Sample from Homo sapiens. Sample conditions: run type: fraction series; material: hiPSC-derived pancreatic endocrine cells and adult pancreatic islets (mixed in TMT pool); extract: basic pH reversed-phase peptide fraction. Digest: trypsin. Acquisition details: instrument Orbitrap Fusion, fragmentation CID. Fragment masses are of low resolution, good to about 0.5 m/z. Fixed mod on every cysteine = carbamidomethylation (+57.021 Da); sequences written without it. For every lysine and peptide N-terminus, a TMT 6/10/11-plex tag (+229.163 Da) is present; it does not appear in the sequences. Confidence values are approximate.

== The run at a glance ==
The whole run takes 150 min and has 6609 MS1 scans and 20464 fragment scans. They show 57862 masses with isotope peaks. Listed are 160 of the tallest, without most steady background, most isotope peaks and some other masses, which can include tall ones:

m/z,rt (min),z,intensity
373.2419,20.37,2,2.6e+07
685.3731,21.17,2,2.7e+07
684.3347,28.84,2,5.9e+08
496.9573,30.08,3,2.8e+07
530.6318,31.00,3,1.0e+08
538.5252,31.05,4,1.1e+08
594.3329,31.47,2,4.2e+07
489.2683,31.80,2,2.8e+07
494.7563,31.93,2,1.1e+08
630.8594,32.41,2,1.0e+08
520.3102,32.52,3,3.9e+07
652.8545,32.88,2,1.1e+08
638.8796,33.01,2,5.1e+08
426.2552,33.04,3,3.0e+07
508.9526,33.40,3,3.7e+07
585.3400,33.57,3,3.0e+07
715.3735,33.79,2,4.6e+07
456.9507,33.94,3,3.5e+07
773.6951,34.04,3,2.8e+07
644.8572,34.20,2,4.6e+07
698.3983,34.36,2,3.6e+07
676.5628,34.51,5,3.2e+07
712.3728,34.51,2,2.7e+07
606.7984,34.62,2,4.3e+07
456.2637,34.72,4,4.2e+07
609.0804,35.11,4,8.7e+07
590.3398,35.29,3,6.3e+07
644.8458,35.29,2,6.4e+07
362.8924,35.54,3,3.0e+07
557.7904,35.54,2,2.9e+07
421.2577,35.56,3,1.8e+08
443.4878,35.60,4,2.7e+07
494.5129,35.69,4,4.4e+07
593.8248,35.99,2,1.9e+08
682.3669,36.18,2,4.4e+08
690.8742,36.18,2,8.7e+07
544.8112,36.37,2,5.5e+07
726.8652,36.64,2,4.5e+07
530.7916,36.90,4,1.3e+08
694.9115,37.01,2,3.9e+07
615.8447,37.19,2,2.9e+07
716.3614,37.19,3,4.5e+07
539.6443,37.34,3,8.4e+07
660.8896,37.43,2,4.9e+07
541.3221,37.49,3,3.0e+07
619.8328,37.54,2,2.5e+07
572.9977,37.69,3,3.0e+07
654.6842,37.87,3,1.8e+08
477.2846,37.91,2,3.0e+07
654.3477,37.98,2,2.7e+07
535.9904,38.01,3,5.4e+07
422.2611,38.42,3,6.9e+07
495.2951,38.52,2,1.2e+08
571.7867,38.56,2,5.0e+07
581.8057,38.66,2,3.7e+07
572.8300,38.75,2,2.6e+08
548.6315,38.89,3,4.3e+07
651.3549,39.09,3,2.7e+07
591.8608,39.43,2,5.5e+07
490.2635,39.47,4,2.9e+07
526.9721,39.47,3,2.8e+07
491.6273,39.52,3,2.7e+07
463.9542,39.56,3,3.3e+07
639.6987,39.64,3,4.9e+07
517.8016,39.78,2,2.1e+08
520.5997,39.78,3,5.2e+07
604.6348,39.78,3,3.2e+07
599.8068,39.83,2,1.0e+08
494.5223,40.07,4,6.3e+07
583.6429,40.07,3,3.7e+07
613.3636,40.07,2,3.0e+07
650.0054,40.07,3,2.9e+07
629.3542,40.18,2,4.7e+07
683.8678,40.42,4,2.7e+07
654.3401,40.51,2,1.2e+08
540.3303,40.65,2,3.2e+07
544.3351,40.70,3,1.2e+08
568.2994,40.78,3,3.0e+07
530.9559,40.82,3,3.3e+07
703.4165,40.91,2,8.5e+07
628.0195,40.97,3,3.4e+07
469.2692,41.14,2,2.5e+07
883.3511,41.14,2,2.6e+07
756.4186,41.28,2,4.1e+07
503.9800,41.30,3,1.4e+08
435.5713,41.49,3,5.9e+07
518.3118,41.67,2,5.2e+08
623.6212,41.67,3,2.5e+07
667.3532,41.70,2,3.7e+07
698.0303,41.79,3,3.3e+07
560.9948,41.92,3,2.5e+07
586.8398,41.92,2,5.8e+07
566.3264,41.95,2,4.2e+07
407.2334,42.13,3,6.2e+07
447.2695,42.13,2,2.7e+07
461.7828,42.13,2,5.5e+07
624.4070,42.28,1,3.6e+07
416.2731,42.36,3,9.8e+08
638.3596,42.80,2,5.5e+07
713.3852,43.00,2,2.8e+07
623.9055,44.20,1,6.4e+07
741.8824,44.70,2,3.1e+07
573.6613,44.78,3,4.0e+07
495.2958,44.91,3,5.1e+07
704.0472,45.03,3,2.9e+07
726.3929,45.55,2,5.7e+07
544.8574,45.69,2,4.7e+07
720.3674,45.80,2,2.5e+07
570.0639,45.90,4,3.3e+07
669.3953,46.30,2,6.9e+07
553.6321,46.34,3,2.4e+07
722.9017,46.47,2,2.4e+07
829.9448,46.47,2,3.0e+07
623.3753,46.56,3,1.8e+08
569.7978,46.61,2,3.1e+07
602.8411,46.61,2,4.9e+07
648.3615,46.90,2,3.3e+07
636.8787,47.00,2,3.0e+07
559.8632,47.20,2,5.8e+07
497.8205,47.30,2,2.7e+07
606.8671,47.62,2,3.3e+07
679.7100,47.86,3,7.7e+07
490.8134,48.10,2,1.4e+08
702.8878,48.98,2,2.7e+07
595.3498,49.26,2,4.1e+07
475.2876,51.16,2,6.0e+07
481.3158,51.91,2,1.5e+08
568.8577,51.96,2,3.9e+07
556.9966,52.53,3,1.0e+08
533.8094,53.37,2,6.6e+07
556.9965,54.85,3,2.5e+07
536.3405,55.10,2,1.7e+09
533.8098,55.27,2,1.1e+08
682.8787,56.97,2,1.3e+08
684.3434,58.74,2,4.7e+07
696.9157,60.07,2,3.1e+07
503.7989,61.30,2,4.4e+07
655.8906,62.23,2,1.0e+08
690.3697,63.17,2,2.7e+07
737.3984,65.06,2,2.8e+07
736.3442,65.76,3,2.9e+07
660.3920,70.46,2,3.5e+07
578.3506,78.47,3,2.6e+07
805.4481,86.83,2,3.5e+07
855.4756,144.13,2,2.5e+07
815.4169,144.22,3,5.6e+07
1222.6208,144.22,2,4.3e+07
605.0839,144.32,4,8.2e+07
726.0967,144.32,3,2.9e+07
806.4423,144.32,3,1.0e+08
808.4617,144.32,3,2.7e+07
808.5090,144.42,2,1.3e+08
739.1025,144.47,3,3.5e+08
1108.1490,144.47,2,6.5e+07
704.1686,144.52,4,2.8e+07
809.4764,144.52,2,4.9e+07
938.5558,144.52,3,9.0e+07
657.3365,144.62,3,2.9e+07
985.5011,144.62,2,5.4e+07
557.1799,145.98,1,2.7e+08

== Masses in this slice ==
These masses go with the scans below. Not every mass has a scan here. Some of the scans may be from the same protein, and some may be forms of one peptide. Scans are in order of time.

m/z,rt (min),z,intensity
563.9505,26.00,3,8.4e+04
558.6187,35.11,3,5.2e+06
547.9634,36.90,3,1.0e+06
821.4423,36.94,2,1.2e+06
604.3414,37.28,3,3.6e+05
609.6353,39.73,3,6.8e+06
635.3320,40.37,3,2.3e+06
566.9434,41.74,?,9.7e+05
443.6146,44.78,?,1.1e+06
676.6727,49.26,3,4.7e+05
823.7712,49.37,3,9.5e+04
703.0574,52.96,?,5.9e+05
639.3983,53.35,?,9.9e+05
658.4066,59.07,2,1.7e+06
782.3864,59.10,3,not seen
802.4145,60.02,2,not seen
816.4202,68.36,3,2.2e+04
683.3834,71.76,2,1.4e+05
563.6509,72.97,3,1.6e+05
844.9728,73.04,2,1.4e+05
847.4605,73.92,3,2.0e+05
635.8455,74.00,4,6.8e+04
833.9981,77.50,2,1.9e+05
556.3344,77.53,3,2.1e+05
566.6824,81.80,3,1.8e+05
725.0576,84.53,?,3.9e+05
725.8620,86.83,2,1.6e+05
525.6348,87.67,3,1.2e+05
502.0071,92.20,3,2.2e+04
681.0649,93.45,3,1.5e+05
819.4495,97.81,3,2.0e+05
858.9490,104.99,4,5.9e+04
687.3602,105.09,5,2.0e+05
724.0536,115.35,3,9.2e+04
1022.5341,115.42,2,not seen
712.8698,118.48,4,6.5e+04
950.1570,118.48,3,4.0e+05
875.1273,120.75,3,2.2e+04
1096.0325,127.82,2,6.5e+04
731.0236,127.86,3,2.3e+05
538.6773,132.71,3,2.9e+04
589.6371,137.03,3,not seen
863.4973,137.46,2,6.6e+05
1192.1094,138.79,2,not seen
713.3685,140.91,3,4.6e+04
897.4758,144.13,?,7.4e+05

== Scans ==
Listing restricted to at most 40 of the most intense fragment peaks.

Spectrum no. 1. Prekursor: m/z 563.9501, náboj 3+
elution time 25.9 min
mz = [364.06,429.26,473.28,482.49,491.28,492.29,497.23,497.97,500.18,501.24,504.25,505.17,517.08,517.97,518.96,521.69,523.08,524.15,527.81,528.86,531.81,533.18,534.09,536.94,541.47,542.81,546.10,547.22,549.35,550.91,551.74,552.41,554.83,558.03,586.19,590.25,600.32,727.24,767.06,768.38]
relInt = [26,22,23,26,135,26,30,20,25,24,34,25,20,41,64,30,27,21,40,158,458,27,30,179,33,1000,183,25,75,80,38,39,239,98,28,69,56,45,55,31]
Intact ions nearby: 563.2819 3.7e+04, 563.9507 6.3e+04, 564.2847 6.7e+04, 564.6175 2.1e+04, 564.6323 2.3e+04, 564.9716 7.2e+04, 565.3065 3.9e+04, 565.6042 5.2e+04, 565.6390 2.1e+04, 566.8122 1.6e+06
Interpreted peaks: y5 491.28, y6 590.25, y7 727.24, b2 429.26, b7^2+ 550.91, p-H2O^3+ 558.03, y5 isotope 492.29
Top candidate: AQLM[Oxidation]NCHVSAGTR, probability 99%

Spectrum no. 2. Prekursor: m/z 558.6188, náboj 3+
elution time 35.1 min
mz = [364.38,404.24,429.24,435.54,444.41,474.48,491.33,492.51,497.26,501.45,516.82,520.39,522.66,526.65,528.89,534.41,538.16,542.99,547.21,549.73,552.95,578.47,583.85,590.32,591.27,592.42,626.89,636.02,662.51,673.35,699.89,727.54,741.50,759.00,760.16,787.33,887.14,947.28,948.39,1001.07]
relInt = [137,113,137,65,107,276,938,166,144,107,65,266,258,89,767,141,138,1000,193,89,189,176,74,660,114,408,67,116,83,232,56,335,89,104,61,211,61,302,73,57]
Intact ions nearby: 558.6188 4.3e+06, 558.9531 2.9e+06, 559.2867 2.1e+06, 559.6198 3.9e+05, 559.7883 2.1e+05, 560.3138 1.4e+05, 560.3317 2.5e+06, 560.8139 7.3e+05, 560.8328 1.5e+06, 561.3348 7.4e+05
Relative to scan 1, the neutral mass is about 15.99 Da lighter. The peaks in common include scan 1's b2, y5, y6 and y7. Shifted by that mass, divided by the ion's charge: scan 1's b7^2+ to 542.99.
Interpreted peaks: y4 404.24, y5 491.33, y6 590.32, y7 727.54, y7^2+ 364.38, y8^2+ 444.41, y9^2+ 501.45, b2 429.24, b4 673.35, b5 787.33, b6 947.28, b6^2+ 474.48, b7^2+ 542.99, b8^2+ 592.42, b9^2+ 636.02, b11^2+ 699.89, b9-H2O^2+ 626.89, b10-H2O^2+ 662.51, b12-H2O^2+ 741.50, p-H2O^3+ 552.95, y5 isotope 492.51, y6 isotope 591.27, b6 isotope 948.39
Top candidate: AQLMNCHVSAGTR, probability 99%

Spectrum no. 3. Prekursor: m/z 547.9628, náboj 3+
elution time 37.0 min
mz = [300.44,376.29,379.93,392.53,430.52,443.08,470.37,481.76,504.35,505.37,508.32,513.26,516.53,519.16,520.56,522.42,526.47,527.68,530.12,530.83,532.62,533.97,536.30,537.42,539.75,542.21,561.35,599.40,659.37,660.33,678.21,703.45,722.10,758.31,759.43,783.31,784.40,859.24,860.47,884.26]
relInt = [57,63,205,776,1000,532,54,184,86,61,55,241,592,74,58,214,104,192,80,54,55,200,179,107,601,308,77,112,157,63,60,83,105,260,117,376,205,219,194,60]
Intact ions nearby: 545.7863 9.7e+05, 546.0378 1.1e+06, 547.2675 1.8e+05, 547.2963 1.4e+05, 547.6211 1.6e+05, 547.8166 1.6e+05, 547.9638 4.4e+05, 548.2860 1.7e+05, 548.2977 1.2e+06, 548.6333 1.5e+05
Interpreted peaks: y5 599.40, y7 783.31, y7^2+ 392.53, y8 884.26, y8^2+ 443.08, b4 659.37, b5 758.31, b6 859.24, b6^2+ 430.52, b8^2+ 522.42, b8-H2O^2+ 513.26, p-H2O^3+ 542.21, b4 isotope 660.33, b5 isotope 759.43, y7 isotope 784.40
Top candidate: NDSLVTPSPQQAR, probability 90%

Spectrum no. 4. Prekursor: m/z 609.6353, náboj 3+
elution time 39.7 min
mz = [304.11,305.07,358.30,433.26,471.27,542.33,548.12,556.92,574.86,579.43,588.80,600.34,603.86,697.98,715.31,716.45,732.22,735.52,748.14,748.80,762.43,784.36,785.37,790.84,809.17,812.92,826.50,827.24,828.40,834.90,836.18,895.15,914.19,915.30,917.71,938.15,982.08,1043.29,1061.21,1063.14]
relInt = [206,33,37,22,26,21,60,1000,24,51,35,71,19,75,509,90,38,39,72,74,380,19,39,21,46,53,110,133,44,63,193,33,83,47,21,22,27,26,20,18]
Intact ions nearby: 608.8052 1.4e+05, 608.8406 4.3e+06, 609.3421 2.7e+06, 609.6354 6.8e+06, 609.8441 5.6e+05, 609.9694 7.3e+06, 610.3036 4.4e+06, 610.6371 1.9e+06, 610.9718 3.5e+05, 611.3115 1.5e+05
Interpreted peaks: y2 304.11, y3 433.26, y8^2+ 556.92, y11^2+ 735.52, b2 471.27, b3 600.34, b4 715.31, b9^2+ 697.98, b10^2+ 762.43, b11^2+ 827.24, y5-NH3 732.22, b4 isotope 716.45
Top candidate: QLEDLSYCREER, probability 99%

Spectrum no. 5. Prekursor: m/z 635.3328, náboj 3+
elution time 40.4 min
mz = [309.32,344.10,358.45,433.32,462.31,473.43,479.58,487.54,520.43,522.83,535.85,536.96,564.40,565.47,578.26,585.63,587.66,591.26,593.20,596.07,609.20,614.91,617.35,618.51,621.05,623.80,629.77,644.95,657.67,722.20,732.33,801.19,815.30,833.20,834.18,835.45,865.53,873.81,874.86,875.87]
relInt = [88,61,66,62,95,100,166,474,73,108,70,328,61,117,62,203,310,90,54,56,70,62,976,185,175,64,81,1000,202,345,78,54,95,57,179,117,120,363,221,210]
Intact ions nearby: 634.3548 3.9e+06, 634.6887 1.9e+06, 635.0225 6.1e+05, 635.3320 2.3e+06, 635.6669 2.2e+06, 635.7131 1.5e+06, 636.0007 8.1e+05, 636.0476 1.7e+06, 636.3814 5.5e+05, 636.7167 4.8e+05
Interpreted peaks: y3 462.31, y4 591.26, b2 487.54, b4^2+ 358.45, b7^2+ 479.58, b8^2+ 535.85, b9^2+ 564.40, b11^2+ 657.67, b12^2+ 722.20, b13^2+ 815.30, b14^2+ 865.53
Top candidate: TRVEGGQLGGEEWTR, probability 99%

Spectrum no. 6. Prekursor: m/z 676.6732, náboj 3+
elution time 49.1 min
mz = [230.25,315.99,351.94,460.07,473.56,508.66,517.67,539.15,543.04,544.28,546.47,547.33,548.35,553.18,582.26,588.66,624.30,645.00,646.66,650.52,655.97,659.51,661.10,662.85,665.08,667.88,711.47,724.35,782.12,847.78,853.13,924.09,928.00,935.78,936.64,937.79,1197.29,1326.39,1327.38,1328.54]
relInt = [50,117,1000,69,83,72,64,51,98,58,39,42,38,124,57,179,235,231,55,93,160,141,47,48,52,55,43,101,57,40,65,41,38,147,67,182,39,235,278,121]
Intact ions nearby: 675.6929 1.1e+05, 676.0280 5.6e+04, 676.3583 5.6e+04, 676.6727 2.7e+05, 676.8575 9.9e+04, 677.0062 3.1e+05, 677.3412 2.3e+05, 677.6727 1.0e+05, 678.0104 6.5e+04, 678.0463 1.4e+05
Interpreted peaks: y4 582.26, y6 782.12, y7 853.13, y8 924.09, y12 1326.39, b2^2+ 351.94, b4^2+ 473.56, b6^2+ 553.18, b7^2+ 588.66, b8^2+ 624.30, b9^2+ 659.51, b10^2+ 724.35, b9-H2O^2+ 650.52
Top candidate: KDPFSAAAAECSCR, probability 99%

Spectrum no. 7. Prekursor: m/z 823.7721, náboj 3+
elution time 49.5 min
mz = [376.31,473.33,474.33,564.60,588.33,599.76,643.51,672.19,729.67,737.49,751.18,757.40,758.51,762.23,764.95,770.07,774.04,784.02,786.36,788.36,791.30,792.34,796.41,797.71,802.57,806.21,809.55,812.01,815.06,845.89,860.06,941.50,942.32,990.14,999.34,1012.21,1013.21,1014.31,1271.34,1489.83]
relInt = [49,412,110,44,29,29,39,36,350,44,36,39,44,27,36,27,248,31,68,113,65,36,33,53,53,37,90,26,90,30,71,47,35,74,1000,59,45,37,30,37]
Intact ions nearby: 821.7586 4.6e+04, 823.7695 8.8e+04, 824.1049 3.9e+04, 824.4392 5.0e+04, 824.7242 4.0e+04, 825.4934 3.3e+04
Interpreted peaks: y2 473.33, y3 588.33, y4 751.18, y7 1012.21, y10 1271.34, y14^2+ 757.40, b10^2+ 599.76, b11^2+ 643.51, b13^2+ 729.67, b15^2+ 786.36, b16^2+ 860.06, b17^2+ 941.50, b18^2+ 999.34, y2 isotope 474.33, y7 isotope 1013.21
Top candidate: KSPGGAGGGASGDGGFYDPK, probability 99%

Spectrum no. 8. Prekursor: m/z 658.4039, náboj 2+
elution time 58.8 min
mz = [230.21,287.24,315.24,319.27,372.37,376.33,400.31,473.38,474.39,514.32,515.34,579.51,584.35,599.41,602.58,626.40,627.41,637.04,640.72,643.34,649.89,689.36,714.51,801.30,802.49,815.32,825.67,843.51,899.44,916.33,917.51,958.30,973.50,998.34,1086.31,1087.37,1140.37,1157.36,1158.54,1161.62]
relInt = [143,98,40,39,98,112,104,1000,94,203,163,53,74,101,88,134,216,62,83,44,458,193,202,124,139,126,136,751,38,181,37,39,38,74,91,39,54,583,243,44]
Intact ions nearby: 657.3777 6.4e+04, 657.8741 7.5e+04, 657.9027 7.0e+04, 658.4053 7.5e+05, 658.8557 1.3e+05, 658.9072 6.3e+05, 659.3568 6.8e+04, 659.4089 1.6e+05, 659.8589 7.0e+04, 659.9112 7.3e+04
Interpreted peaks: y1 376.33, y2 473.38, y3 602.58, y4 689.36, y5 802.49, b1 287.24, b2 400.31, b3 514.32, b4 627.41, b5 714.51, b6 843.51, y3-H2O 584.35, y6-NH3 899.44, a2 372.37, a4 599.41, p-H2O^2+ 649.89, y2 isotope 474.39
Top candidate: GINLSEPK, probability 99%

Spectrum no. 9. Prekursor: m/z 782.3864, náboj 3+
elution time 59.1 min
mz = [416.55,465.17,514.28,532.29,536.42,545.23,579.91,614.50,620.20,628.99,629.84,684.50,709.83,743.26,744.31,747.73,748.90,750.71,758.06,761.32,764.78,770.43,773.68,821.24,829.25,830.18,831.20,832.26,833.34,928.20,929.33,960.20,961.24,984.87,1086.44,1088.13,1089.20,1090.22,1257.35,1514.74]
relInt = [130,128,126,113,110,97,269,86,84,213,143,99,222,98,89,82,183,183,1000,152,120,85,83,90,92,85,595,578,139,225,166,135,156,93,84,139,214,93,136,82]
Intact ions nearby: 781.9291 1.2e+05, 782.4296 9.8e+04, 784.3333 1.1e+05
Interpreted peaks: y4 532.29, y7 831.20, y8 960.20, y9 1088.13, b9^2+ 465.17, b12^2+ 579.91, b13 1257.35, b13^2+ 628.99, b21^2+ 1086.44, b13-H2O^2+ 620.20, b15-H2O^2+ 748.90, y14^2+ or b15^2+ 758.06
Top candidate: N[Deamidated]VASGGGGVGDGVQEPTTGNWR, probability 40% / NVASGGGGVGDGVQ[Deamidated]EPTTGNWR, probability 30% / something else, probability 30%
The doubt is over which residue is modified.

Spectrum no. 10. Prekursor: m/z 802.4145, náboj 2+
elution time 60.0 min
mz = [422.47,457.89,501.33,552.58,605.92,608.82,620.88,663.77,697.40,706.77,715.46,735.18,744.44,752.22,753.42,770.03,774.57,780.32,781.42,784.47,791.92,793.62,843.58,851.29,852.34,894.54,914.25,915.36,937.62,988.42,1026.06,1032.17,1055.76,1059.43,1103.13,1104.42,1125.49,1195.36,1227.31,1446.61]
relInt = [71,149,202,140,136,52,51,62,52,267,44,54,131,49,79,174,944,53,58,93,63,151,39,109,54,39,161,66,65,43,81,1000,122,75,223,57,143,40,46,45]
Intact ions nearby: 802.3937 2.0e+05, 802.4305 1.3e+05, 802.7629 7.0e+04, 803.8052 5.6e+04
Interpreted peaks: y4 501.33, y6 753.42, b4 752.22, b5 851.29, b6 988.42, b7^2+ 552.58, b8^2+ 608.82, b10^2+ 715.46, p-H2O^2+ 793.62
Top candidate: FCNTVHDIVNR, probability 99%

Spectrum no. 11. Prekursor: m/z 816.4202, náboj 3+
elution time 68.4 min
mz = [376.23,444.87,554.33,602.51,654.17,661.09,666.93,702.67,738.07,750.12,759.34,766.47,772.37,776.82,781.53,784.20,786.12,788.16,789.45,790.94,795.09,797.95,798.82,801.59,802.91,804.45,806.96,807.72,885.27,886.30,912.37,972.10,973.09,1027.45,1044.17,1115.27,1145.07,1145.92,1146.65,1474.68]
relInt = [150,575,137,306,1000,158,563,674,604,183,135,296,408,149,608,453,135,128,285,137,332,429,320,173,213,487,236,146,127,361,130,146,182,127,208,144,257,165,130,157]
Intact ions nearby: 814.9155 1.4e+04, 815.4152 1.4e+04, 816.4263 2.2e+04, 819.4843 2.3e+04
Interpreted peaks: y6 789.45, y7 886.30, y8 973.09, y9 1044.17, y10 1115.27, b4^2+ 444.87, b7^2+ 602.51, b8^2+ 666.93, b9^2+ 702.67, b10 1474.68, b10^2+ 738.07, b11^2+ 781.53, b11-H2O^2+ 772.37
Top candidate: GKEDEGEEAASPMLQ[Deamidated]IQR, probability 50% / GKEDEGEEAASPMLQIQ[Deamidated]R, probability 40% / something else, probability 10%
The doubt is over which residue is modified.

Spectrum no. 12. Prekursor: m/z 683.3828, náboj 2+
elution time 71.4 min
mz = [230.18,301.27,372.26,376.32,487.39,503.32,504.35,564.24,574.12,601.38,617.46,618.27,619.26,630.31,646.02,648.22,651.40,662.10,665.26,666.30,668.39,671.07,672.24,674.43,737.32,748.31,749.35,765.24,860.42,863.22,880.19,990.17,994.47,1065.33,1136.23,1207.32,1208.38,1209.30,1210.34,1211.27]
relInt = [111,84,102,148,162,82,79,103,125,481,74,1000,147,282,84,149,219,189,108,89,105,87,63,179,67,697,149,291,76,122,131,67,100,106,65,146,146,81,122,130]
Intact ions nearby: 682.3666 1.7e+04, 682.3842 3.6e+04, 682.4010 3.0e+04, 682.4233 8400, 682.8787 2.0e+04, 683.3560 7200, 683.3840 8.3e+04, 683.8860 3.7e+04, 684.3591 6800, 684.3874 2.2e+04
Interpreted peaks: y1 376.32, y4 601.38, y5 748.31, y6 863.22, y7 994.47, y8 1065.33, b2 372.26, b3 503.32, b4 618.27, b5 765.24, b8 990.17, a5 737.32, b1 or y4^2+ 301.27, p-H2O^2+ 674.43, b4 isotope 619.26, y5 isotope 749.35
Top candidate: AAMDFPGAK, probability 99%

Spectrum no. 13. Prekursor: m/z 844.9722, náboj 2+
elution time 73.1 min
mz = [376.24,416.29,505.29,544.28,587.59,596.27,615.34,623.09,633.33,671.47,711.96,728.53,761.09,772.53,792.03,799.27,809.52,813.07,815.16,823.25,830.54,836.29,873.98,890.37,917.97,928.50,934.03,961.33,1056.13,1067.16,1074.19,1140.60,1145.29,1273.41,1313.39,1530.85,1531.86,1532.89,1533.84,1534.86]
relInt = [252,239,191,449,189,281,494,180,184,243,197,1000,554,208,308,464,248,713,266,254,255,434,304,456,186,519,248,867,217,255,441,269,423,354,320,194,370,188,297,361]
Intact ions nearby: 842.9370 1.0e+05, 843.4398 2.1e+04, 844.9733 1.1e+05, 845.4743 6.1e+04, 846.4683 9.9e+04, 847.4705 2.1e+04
Interpreted peaks: y1 376.24, y2 505.29, y3 633.33, y4 761.09, y5 890.37, y6 961.33, y7 1074.19, y8 1145.29, y9 1273.41, b1 416.29, b2 544.28, b3 615.34, b4 728.53, b5 799.27, b6 928.50, b9 1313.39
Top candidate: WQALAEQQEK, probability 99%

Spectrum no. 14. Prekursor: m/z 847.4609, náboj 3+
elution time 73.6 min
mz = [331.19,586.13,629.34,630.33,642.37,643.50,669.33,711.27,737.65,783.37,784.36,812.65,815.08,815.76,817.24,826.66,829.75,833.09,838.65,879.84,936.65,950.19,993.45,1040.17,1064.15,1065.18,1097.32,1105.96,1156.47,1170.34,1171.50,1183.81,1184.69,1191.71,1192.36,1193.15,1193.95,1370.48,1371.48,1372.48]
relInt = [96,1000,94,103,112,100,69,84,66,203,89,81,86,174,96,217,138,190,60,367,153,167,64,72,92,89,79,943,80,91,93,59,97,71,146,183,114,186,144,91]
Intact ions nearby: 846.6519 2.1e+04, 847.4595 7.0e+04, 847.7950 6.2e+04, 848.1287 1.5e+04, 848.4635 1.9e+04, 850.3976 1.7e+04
Interpreted peaks: y6 642.37, y9^2+ 586.13, y14^2+ 879.84, y15^2+ 936.65, y16^2+ 993.45, y18^2+ 1105.96, y18^3+ 737.65, b1 331.19, b4 669.33, b5 783.37, b10 1370.48, b13^2+ 950.19, b18^2+ 1183.81, y18-NH3^2+ 1097.32, b5 isotope 784.36, b10 isotope 1371.48
Top candidate: TPQLNPCQSDGNKPTVGIR, probability 99%

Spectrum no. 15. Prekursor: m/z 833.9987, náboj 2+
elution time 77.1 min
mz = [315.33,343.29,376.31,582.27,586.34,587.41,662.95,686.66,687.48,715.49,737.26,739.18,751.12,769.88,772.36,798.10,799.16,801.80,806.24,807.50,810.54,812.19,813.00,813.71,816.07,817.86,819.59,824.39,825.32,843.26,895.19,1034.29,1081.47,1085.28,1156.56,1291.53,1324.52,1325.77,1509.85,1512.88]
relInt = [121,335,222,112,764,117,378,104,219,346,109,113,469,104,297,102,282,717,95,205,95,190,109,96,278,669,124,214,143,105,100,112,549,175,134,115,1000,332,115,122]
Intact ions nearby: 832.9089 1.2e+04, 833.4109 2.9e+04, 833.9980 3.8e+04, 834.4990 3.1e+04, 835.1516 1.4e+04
Interpreted peaks: y1 376.31, y3 586.34, y4 715.49, y5 772.36, y6 843.26, y11 1156.56, y13 1324.52, y13^2+ 662.95, b1 343.29, b4 582.27, b8 824.39, b9 895.19, b11 1081.47, b13 1291.53, b8-H2O 806.24, a1 315.33, y3 isotope 587.41, b8 isotope 825.32
Top candidate: LPAAGGGAAGEPLK, probability 99%

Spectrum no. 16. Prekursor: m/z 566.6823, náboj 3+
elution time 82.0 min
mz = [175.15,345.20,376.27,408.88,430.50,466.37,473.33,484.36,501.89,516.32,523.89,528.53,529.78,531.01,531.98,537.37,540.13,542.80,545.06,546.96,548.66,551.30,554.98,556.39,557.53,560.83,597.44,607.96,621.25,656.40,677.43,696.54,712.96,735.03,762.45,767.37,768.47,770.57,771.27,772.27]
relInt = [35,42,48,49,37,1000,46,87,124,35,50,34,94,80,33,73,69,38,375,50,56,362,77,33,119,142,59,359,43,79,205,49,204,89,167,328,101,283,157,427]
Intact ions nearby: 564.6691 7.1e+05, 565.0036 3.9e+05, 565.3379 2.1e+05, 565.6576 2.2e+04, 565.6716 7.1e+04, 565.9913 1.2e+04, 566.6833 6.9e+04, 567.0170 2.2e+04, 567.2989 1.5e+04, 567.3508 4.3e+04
Interpreted peaks: y1 175.15, y4 484.36, y5 597.44, y6 696.54, y7 767.37, y10^2+ 677.43, b1 345.20, b3^2+ 408.88, b5^2+ 501.89, b6^2+ 551.30, b7^2+ 607.96, b8^2+ 656.40, b9^2+ 712.96, b10^2+ 762.45, y4-H2O or b4^2+ 466.37, p-H2O^3+ 560.83, y7 isotope 768.47
Top candidate: DKNDAVLPLVR, probability 99%

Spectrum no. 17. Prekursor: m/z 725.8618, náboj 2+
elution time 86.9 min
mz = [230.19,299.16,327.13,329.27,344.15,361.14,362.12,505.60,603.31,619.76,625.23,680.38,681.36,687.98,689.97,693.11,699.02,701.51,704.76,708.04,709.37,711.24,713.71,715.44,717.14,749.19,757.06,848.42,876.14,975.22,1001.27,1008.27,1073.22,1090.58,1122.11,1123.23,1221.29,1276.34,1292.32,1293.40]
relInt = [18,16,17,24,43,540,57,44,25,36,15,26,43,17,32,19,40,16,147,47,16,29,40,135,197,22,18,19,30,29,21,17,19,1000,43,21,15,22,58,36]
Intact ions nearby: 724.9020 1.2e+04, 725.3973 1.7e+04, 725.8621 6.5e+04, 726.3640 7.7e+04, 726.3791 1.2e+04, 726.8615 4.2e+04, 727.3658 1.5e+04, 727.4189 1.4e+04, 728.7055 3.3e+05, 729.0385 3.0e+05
Interpreted peaks: y2 361.14, b1 329.27, b3 603.31, b5 876.14, b6 975.22, b7 1090.58, b8 1276.34, y2-NH3 344.15, y2 isotope 362.12
Top candidate: VNCICVDWR, probability 99%

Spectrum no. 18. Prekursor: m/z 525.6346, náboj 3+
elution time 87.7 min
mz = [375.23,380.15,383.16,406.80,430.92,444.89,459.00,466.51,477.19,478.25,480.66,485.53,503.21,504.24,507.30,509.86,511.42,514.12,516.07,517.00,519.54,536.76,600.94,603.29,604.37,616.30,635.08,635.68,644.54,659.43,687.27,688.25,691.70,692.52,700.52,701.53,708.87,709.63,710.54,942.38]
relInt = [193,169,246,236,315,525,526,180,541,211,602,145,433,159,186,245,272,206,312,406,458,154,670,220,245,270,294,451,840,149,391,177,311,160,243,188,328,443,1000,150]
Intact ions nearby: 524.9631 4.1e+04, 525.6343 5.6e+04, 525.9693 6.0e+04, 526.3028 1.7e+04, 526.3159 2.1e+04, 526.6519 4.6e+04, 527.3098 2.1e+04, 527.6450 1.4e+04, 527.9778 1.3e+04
Interpreted peaks: y3 375.23, y4 503.21, y5 616.30, y6 687.27, b4^2+ 380.15, b5^2+ 444.89, b6^2+ 480.66, b7^2+ 536.76, b8^2+ 600.94, b9^2+ 644.54, p-H2O^3+ 519.54, y4 isotope 504.24, y6 isotope 688.25
Top candidate: LREMEALQSLR, probability 99%

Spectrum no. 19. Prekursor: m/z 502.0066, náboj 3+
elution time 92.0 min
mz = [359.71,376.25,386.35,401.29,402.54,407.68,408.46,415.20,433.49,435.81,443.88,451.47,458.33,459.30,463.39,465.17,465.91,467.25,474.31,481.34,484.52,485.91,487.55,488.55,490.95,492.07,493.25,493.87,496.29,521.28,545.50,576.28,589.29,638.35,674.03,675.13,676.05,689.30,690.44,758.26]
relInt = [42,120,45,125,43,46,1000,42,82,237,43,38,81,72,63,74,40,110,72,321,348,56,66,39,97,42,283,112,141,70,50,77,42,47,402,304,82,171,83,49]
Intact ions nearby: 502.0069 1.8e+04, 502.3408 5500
Interpreted peaks: y1 376.25, y2 463.39, y3 576.28, y4 689.30, b3^2+ 408.46, b5^2+ 521.28, p-H2O^3+ 496.29, y4 isotope 690.44
Top candidate: KLDILSK, probability 40% / KLDLISK, probability 40% / something else, probability 20%
These differ only by I and L, which have the same mass.

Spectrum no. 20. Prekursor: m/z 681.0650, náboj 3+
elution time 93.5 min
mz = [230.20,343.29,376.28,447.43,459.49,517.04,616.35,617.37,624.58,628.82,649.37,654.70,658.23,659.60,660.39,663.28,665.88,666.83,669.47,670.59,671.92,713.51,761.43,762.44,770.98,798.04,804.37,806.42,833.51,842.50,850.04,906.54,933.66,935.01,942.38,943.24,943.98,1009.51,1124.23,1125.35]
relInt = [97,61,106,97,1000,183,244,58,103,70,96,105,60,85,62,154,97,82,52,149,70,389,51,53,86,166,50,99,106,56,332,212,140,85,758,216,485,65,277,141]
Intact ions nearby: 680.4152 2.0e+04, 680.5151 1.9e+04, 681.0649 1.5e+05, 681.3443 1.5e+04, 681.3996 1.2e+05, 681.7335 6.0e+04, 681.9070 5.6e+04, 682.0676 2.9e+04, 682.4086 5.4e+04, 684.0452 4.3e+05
Interpreted peaks: y1 376.28, y2 447.43, y3 804.37, y4^2+ 459.49, y5^2+ 517.04, y7^2+ 663.28, y8^2+ 713.51, y9^2+ 770.98, y10^2+ 806.42, y11^2+ 850.04, b1 343.29, b4 616.35, b7 1009.51, b11^2+ 833.51, b4 isotope 617.37
Top candidate: LSADTYEDLKAK, probability 99%

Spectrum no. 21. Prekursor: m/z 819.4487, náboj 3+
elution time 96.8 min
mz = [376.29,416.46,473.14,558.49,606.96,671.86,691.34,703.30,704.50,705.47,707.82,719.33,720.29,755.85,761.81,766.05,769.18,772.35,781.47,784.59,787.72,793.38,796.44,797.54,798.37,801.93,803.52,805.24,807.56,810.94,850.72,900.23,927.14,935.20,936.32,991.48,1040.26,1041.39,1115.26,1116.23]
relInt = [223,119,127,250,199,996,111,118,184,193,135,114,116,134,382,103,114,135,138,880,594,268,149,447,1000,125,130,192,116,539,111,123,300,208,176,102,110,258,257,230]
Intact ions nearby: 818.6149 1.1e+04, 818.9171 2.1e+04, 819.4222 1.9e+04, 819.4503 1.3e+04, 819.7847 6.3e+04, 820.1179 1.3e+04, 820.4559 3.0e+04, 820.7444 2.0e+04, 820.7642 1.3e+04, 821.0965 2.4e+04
Interpreted peaks: y1 376.29, y4 719.33, y6 935.20, y10^2+ 671.86, b8 1115.26, b9^2+ 606.96, b12^2+ 761.81, b13^2+ 805.24, b15^2+ 927.14, b17^2+ 1041.39, y2-H2O 473.14, b8 isotope 1116.23
Top candidate: RQSENISAPPVLSEDIDK, probability 75% / something else, probability 25%

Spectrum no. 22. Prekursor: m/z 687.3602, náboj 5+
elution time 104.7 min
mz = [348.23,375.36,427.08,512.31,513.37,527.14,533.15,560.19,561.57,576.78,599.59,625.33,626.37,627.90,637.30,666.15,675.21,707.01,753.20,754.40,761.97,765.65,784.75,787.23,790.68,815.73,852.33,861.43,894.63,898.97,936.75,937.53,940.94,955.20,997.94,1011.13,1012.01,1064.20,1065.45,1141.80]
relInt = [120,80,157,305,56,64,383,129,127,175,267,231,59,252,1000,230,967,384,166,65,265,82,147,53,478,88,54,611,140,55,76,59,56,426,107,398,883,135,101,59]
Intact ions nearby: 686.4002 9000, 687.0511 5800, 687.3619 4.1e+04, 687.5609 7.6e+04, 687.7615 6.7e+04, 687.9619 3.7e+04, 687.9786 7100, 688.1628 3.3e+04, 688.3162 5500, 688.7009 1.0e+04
Interpreted peaks: y3 375.36, y4 512.31, y5 625.33, y6 753.20, y7 852.33, y9^2+ 533.15, y16^2+ 940.94, y16^3+ 627.90, b13^3+ 599.59, b14^2+ 955.20, b14^3+ 637.30, b15^2+ 1012.01, b17^2+ 1141.80, b18^3+ 790.68, b20^3+ 861.43, b22^3+ 936.75, y4 isotope 513.37, y5 isotope 626.37
Top candidate: RPEIPTEQSREENLIPYSPDVQIHAER, probability 99%

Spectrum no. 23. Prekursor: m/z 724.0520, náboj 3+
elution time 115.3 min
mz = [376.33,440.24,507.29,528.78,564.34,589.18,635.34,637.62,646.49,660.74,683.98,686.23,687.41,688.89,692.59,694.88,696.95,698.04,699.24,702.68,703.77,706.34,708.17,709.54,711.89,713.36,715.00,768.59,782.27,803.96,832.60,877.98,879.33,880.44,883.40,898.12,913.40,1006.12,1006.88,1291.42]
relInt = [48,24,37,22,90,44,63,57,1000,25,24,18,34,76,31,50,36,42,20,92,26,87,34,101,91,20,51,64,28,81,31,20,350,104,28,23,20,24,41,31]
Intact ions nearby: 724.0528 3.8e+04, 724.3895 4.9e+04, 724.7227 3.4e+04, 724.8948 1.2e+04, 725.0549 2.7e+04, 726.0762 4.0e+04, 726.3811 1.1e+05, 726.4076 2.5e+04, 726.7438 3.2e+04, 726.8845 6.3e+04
Interpreted peaks: y1 376.33, y3 564.34, y4 635.34, y6 879.33, y6^2+ 440.24, y14^2+ 913.40, b9^2+ 646.49, b10^2+ 694.88, b11^2+ 768.59, b12^2+ 803.96, b13^2+ 832.60, b14^2+ 898.12, b6-NH3 883.40, y6 isotope 880.44
Top candidate: DRPQSSIYDPFAGMK, probability 99%

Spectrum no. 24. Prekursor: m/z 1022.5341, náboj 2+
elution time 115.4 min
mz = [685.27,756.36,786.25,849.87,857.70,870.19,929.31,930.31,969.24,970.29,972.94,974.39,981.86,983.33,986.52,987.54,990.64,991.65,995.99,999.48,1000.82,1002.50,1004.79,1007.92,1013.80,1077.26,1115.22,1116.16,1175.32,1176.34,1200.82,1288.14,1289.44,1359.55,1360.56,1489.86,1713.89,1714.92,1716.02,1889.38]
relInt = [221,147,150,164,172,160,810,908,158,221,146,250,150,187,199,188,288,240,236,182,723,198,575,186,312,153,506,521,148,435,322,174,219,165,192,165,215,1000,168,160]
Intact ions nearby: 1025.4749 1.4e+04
Interpreted peaks: y9 929.31, y11 1175.32, y13 1359.55, y16 1713.89, y16^2+ 857.70, b4 685.27, b5 756.36, b8 1115.22, b7-NH3 983.33, p-H2O^2+ 1013.80
Top candidate: TPQEAIMDGTEIAVSPR, probability 90%

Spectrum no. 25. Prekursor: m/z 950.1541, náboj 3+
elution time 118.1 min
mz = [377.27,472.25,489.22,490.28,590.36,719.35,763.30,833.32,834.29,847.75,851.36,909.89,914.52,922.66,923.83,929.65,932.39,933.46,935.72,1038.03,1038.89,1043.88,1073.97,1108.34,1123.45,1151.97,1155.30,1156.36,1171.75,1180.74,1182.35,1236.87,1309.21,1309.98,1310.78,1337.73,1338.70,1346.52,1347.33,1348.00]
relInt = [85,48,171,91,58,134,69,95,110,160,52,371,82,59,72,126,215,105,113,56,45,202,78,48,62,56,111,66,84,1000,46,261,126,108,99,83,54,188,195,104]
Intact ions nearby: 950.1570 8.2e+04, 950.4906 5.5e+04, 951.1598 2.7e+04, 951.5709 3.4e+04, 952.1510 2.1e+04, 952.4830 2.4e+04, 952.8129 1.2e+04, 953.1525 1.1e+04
Interpreted peaks: y4 489.22, y17^2+ 935.72, y20^2+ 1043.88, y21^2+ 1108.34, y22^2+ 1151.97, y24^2+ 1236.87, b1 377.27, b5 763.30, b14^2+ 847.75, b18^2+ 1038.03, b19^2+ 1073.97, b20^2+ 1123.45, b21^2+ 1180.74, b23^2+ 1309.21, b24^2+ 1337.73, b21-H2O^2+ or y23-NH3^2+ 1171.75
Top candidate: FLGSEGTGNGQFLRPQGVAVDQEGR, probability 99%

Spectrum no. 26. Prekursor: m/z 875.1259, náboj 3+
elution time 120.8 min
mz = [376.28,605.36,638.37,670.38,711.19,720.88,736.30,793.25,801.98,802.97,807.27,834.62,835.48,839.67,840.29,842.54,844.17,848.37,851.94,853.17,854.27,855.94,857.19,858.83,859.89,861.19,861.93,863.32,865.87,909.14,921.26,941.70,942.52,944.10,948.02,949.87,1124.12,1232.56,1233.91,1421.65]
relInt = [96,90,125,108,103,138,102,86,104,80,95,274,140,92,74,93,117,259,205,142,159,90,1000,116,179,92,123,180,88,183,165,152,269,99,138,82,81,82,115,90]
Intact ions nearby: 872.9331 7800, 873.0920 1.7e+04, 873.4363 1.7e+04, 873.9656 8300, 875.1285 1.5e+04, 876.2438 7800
Interpreted peaks: y1 376.28, y3 605.36, y4 736.30, y5 807.27, y6 921.26, b7^2+ 670.38, b8^2+ 720.88, b10^2+ 851.94, b11^2+ 909.14
Top candidate: KCMAVYQTYVNAMNDK, probability 99%

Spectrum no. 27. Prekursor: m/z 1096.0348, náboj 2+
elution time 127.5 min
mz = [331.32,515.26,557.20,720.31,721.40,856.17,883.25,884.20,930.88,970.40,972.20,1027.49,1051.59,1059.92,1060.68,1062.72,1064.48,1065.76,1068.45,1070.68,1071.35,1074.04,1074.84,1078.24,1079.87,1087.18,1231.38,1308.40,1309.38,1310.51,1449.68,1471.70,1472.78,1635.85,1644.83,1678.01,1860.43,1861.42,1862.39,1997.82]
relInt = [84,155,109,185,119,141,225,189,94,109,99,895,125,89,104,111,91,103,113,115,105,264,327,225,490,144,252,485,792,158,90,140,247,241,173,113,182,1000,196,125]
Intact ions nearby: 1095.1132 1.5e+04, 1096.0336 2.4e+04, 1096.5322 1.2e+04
Interpreted peaks: y6 856.17, y11 1308.40, y12 1471.70, y15 1860.43, y15^2+ 930.88, b1 331.32, b3 557.20, b4 720.31, b5 883.25, p-H2O^2+ 1087.18
Top candidate: TPEYYPNAGLIMNYCR, probability 90%

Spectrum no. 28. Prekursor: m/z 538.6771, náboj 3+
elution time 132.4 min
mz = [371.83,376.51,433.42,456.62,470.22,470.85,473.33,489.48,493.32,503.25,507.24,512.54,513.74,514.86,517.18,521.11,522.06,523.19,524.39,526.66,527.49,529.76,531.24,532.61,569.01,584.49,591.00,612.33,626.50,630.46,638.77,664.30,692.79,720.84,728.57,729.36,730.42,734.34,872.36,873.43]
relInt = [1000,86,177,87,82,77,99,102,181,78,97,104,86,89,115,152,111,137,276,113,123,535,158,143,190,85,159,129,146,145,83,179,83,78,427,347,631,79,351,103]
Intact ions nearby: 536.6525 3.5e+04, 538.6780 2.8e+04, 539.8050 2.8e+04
Interpreted peaks: y9^2+ 664.30, b3 531.24, b4 630.46, b6 872.36, b9^2+ 720.84, a3 503.25, y4^2+ or b5^2+ 371.83, b7^2+ or y6^2+ 493.32, b4-H2O or y3-NH3 612.33, b6 isotope 873.43
Top candidate: GLMVLELPKR, probability 90%

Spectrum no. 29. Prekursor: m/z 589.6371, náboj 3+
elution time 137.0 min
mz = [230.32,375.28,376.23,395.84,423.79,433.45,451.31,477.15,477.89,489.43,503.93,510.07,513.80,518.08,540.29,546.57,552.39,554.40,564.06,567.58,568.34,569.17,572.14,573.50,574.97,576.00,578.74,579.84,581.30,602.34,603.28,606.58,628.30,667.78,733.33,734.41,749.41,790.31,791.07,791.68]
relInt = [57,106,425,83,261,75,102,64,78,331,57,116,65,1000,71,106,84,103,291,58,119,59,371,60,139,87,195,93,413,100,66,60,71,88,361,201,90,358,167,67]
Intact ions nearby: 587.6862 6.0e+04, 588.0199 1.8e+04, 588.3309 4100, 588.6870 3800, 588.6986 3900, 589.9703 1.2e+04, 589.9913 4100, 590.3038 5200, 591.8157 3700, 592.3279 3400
Interpreted peaks: y7 790.31, y7^2+ 395.84, y9^2+ 510.07, b3 602.34, b4 749.41, b8^2+ 581.30, b8-H2O^2+ 572.14, b6^2+ or b2 489.43
Top candidate: CVLM[Oxidation]PMPSLGFNR, probability 50% / CVLMPM[Oxidation]PSLGFNR, probability 40%
The doubt is over which residue is modified.

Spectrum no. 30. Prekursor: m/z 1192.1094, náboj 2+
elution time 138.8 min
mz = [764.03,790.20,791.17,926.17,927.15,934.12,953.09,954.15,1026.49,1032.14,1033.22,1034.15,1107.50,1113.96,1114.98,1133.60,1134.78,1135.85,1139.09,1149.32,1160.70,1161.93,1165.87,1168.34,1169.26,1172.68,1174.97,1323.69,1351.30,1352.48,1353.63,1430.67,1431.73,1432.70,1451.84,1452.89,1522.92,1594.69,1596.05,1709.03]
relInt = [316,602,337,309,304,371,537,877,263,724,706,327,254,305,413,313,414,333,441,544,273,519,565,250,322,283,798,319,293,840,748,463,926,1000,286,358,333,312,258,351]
Interpreted peaks: y11 1430.67, b5 790.20, b6 953.09, b9 1351.30, y8 or b7-H2O 1032.14, b5 isotope 791.17
Top candidate: NGQFNYPWDVAVNSEGK, probability 60% / something else, probability 40%

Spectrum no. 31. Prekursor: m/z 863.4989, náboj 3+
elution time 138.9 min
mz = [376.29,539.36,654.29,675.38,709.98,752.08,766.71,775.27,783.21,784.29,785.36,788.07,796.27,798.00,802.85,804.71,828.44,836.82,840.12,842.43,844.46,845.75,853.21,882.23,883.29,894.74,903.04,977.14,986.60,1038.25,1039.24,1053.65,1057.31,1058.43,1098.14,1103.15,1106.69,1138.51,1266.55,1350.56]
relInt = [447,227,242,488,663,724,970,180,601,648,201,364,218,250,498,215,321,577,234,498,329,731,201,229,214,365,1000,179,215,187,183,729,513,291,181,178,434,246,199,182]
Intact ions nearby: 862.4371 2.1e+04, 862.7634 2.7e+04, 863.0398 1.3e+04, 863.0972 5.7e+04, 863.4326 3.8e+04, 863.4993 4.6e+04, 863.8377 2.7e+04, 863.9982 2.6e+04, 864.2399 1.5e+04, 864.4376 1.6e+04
Interpreted peaks: y1 376.29, b8^2+ 709.98, b9^2+ 766.71, b13^2+ 986.60, b15-H2O^2+ 1098.14
Top candidate: KNTEYPLNLPVEDIQK, probability 80% / something else, probability 20%

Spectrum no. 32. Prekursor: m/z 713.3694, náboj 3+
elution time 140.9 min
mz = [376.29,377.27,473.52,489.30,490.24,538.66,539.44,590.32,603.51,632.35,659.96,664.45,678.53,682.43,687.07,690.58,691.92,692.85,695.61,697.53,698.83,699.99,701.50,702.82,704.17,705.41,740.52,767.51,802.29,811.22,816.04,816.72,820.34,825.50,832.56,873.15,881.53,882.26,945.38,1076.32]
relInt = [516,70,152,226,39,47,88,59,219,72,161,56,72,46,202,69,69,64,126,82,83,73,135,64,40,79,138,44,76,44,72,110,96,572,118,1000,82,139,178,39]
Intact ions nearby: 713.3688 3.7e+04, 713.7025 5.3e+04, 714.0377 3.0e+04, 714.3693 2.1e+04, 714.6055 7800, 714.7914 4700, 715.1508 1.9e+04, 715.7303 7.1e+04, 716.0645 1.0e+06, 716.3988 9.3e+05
Interpreted peaks: y1 376.29, y2 489.30, y3 590.32, y4 705.41, y5 820.34, b7 945.38, b7^2+ 473.52, b8^2+ 538.66, b9^2+ 603.51, b10^2+ 659.96, b13^2+ 825.50, b14^2+ 882.26, b14-H2O^2+ 873.15, y1 isotope 377.27, y2 isotope 490.24
Top candidate: CGN[Deamidated]QAAIMELDDTLK, probability 70% / CGNQ[Deamidated]AAIMELDDTLK, probability 30%
The doubt is over which residue is modified.

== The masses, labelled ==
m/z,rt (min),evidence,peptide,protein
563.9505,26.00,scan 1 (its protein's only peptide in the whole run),AQLM[Oxidation]NCHVSAGTR,NACC1 (rests on one peptide)
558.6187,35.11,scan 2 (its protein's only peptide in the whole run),AQLMNCHVSAGTR,NACC1 (rests on one peptide)
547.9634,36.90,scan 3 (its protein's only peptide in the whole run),NDSLVTPSPQQAR,MFF (rests on one peptide)
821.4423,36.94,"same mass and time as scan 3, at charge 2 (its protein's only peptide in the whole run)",NDSLVTPSPQQAR,MFF (rests on one peptide)
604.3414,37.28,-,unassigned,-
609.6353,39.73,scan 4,QLEDLSYCREER,NUP88
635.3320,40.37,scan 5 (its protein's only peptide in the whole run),TRVEGGQLGGEEWTR,SHC1 (rests on one peptide)
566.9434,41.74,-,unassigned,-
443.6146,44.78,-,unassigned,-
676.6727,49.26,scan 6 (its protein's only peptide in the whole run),KDPFSAAAAECSCR,GGT7 (rests on one peptide)
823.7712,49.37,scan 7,KSPGGAGGGASGDGGFYDPK,NECTIN2
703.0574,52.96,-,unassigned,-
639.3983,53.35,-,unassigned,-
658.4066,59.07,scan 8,GINLSEPK,PNLIPRP2
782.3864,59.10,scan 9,N[Deamidated]VASGGGGVGDGVQEPTTGNWR (only a guess),"DNM1L, if the peptide is right"
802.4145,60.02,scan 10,FCNTVHDIVNR,CPSF3
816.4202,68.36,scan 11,GKEDEGEEAASPMLQ[Deamidated]IQR (site uncertain),DYNC1H1
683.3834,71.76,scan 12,AAMDFPGAK,AMT
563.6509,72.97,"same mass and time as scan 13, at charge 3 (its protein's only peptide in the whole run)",WQALAEQQEK,PDE5A (rests on one peptide)
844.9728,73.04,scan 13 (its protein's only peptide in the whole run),WQALAEQQEK,PDE5A (rests on one peptide)
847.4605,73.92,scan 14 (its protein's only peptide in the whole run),TPQLNPCQSDGNKPTVGIR,MED12 (rests on one peptide)
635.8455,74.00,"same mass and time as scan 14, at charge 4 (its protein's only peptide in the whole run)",TPQLNPCQSDGNKPTVGIR,MED12 (rests on one peptide)
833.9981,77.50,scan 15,LPAAGGGAAGEPLK,TRIM71
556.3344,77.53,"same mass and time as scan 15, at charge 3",LPAAGGGAAGEPLK,TRIM71
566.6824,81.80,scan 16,DKNDAVLPLVR,RASA2
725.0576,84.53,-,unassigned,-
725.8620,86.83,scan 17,VNCICVDWR,PNLIPRP2
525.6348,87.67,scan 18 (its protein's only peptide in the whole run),LREMEALQSLR,KDM5B (rests on one peptide)
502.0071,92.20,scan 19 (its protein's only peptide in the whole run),KLDILSK (only a guess),"ANKRD50 (or a close relative), if the peptide is right (rests on one peptide)"
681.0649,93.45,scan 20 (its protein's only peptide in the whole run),LSADTYEDLKAK,CMIP (rests on one peptide)
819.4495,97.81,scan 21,RQSENISAPPVLSEDIDK (uncertain),"DMXL2, if the peptide is right"
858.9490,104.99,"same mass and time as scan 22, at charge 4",RPEIPTEQSREENLIPYSPDVQIHAER,EMC1
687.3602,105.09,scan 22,RPEIPTEQSREENLIPYSPDVQIHAER,EMC1
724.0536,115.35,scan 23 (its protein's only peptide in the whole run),DRPQSSIYDPFAGMK,PIK3AP1 (rests on one peptide)
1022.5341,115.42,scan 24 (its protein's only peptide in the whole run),TPQEAIMDGTEIAVSPR,RING1 (rests on one peptide)
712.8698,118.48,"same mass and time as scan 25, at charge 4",FLGSEGTGNGQFLRPQGVAVDQEGR,TRIM71
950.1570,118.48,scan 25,FLGSEGTGNGQFLRPQGVAVDQEGR,TRIM71
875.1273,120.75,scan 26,KCMAVYQTYVNAMNDK,CPSF3
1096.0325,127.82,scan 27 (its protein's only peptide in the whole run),TPEYYPNAGLIMNYCR,LPA (rests on one peptide)
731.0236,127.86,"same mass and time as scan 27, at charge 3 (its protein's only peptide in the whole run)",TPEYYPNAGLIMNYCR,LPA (rests on one peptide)
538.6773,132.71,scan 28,GLMVLELPKR,NUP88
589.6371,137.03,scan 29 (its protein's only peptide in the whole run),CVLM[Oxidation]PMPSLGFNR (site uncertain),YIPF4 (rests on one peptide)
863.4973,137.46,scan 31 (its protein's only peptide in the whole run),KNTEYPLNLPVEDIQK (uncertain),"MORC3, if the peptide is right (rests on one peptide)"
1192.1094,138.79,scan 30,NGQFNYPWDVAVNSEGK (uncertain),"TRIM71, if the peptide is right"
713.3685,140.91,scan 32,CGN[Deamidated]QAAIMELDDTLK (site uncertain),PPP2CA (or a close relative)
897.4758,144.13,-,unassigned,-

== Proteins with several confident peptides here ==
- Scans 4 and 28: 2 peptides of Nuclear pore complex protein Nup88 (NUP88, Q99567). These scans cover residues 130-139 and 601-612 of its 741 residues.
- Scans 8 and 17: 2 peptides of Pancreatic lipase-related protein 2 (PNLIPRP2, P54317). These scans cover residues 118-126 and 426-433 of its 469 residues.
- Scans 10 and 26: 2 peptides of Cleavage and polyadenylation specificity factor subunit 3 (CPSF3, Q9UKF6). These scans cover residues 222-232 and 277-292 of its 684 residues.
- Scans 15 and 25: 2 peptides of E3 ubiquitin-protein ligase TRIM71 (TRIM71, Q2Q1W2). These scans cover residues 75-88 and 783-807 of its 868 residues. Scan 30 may belong here too.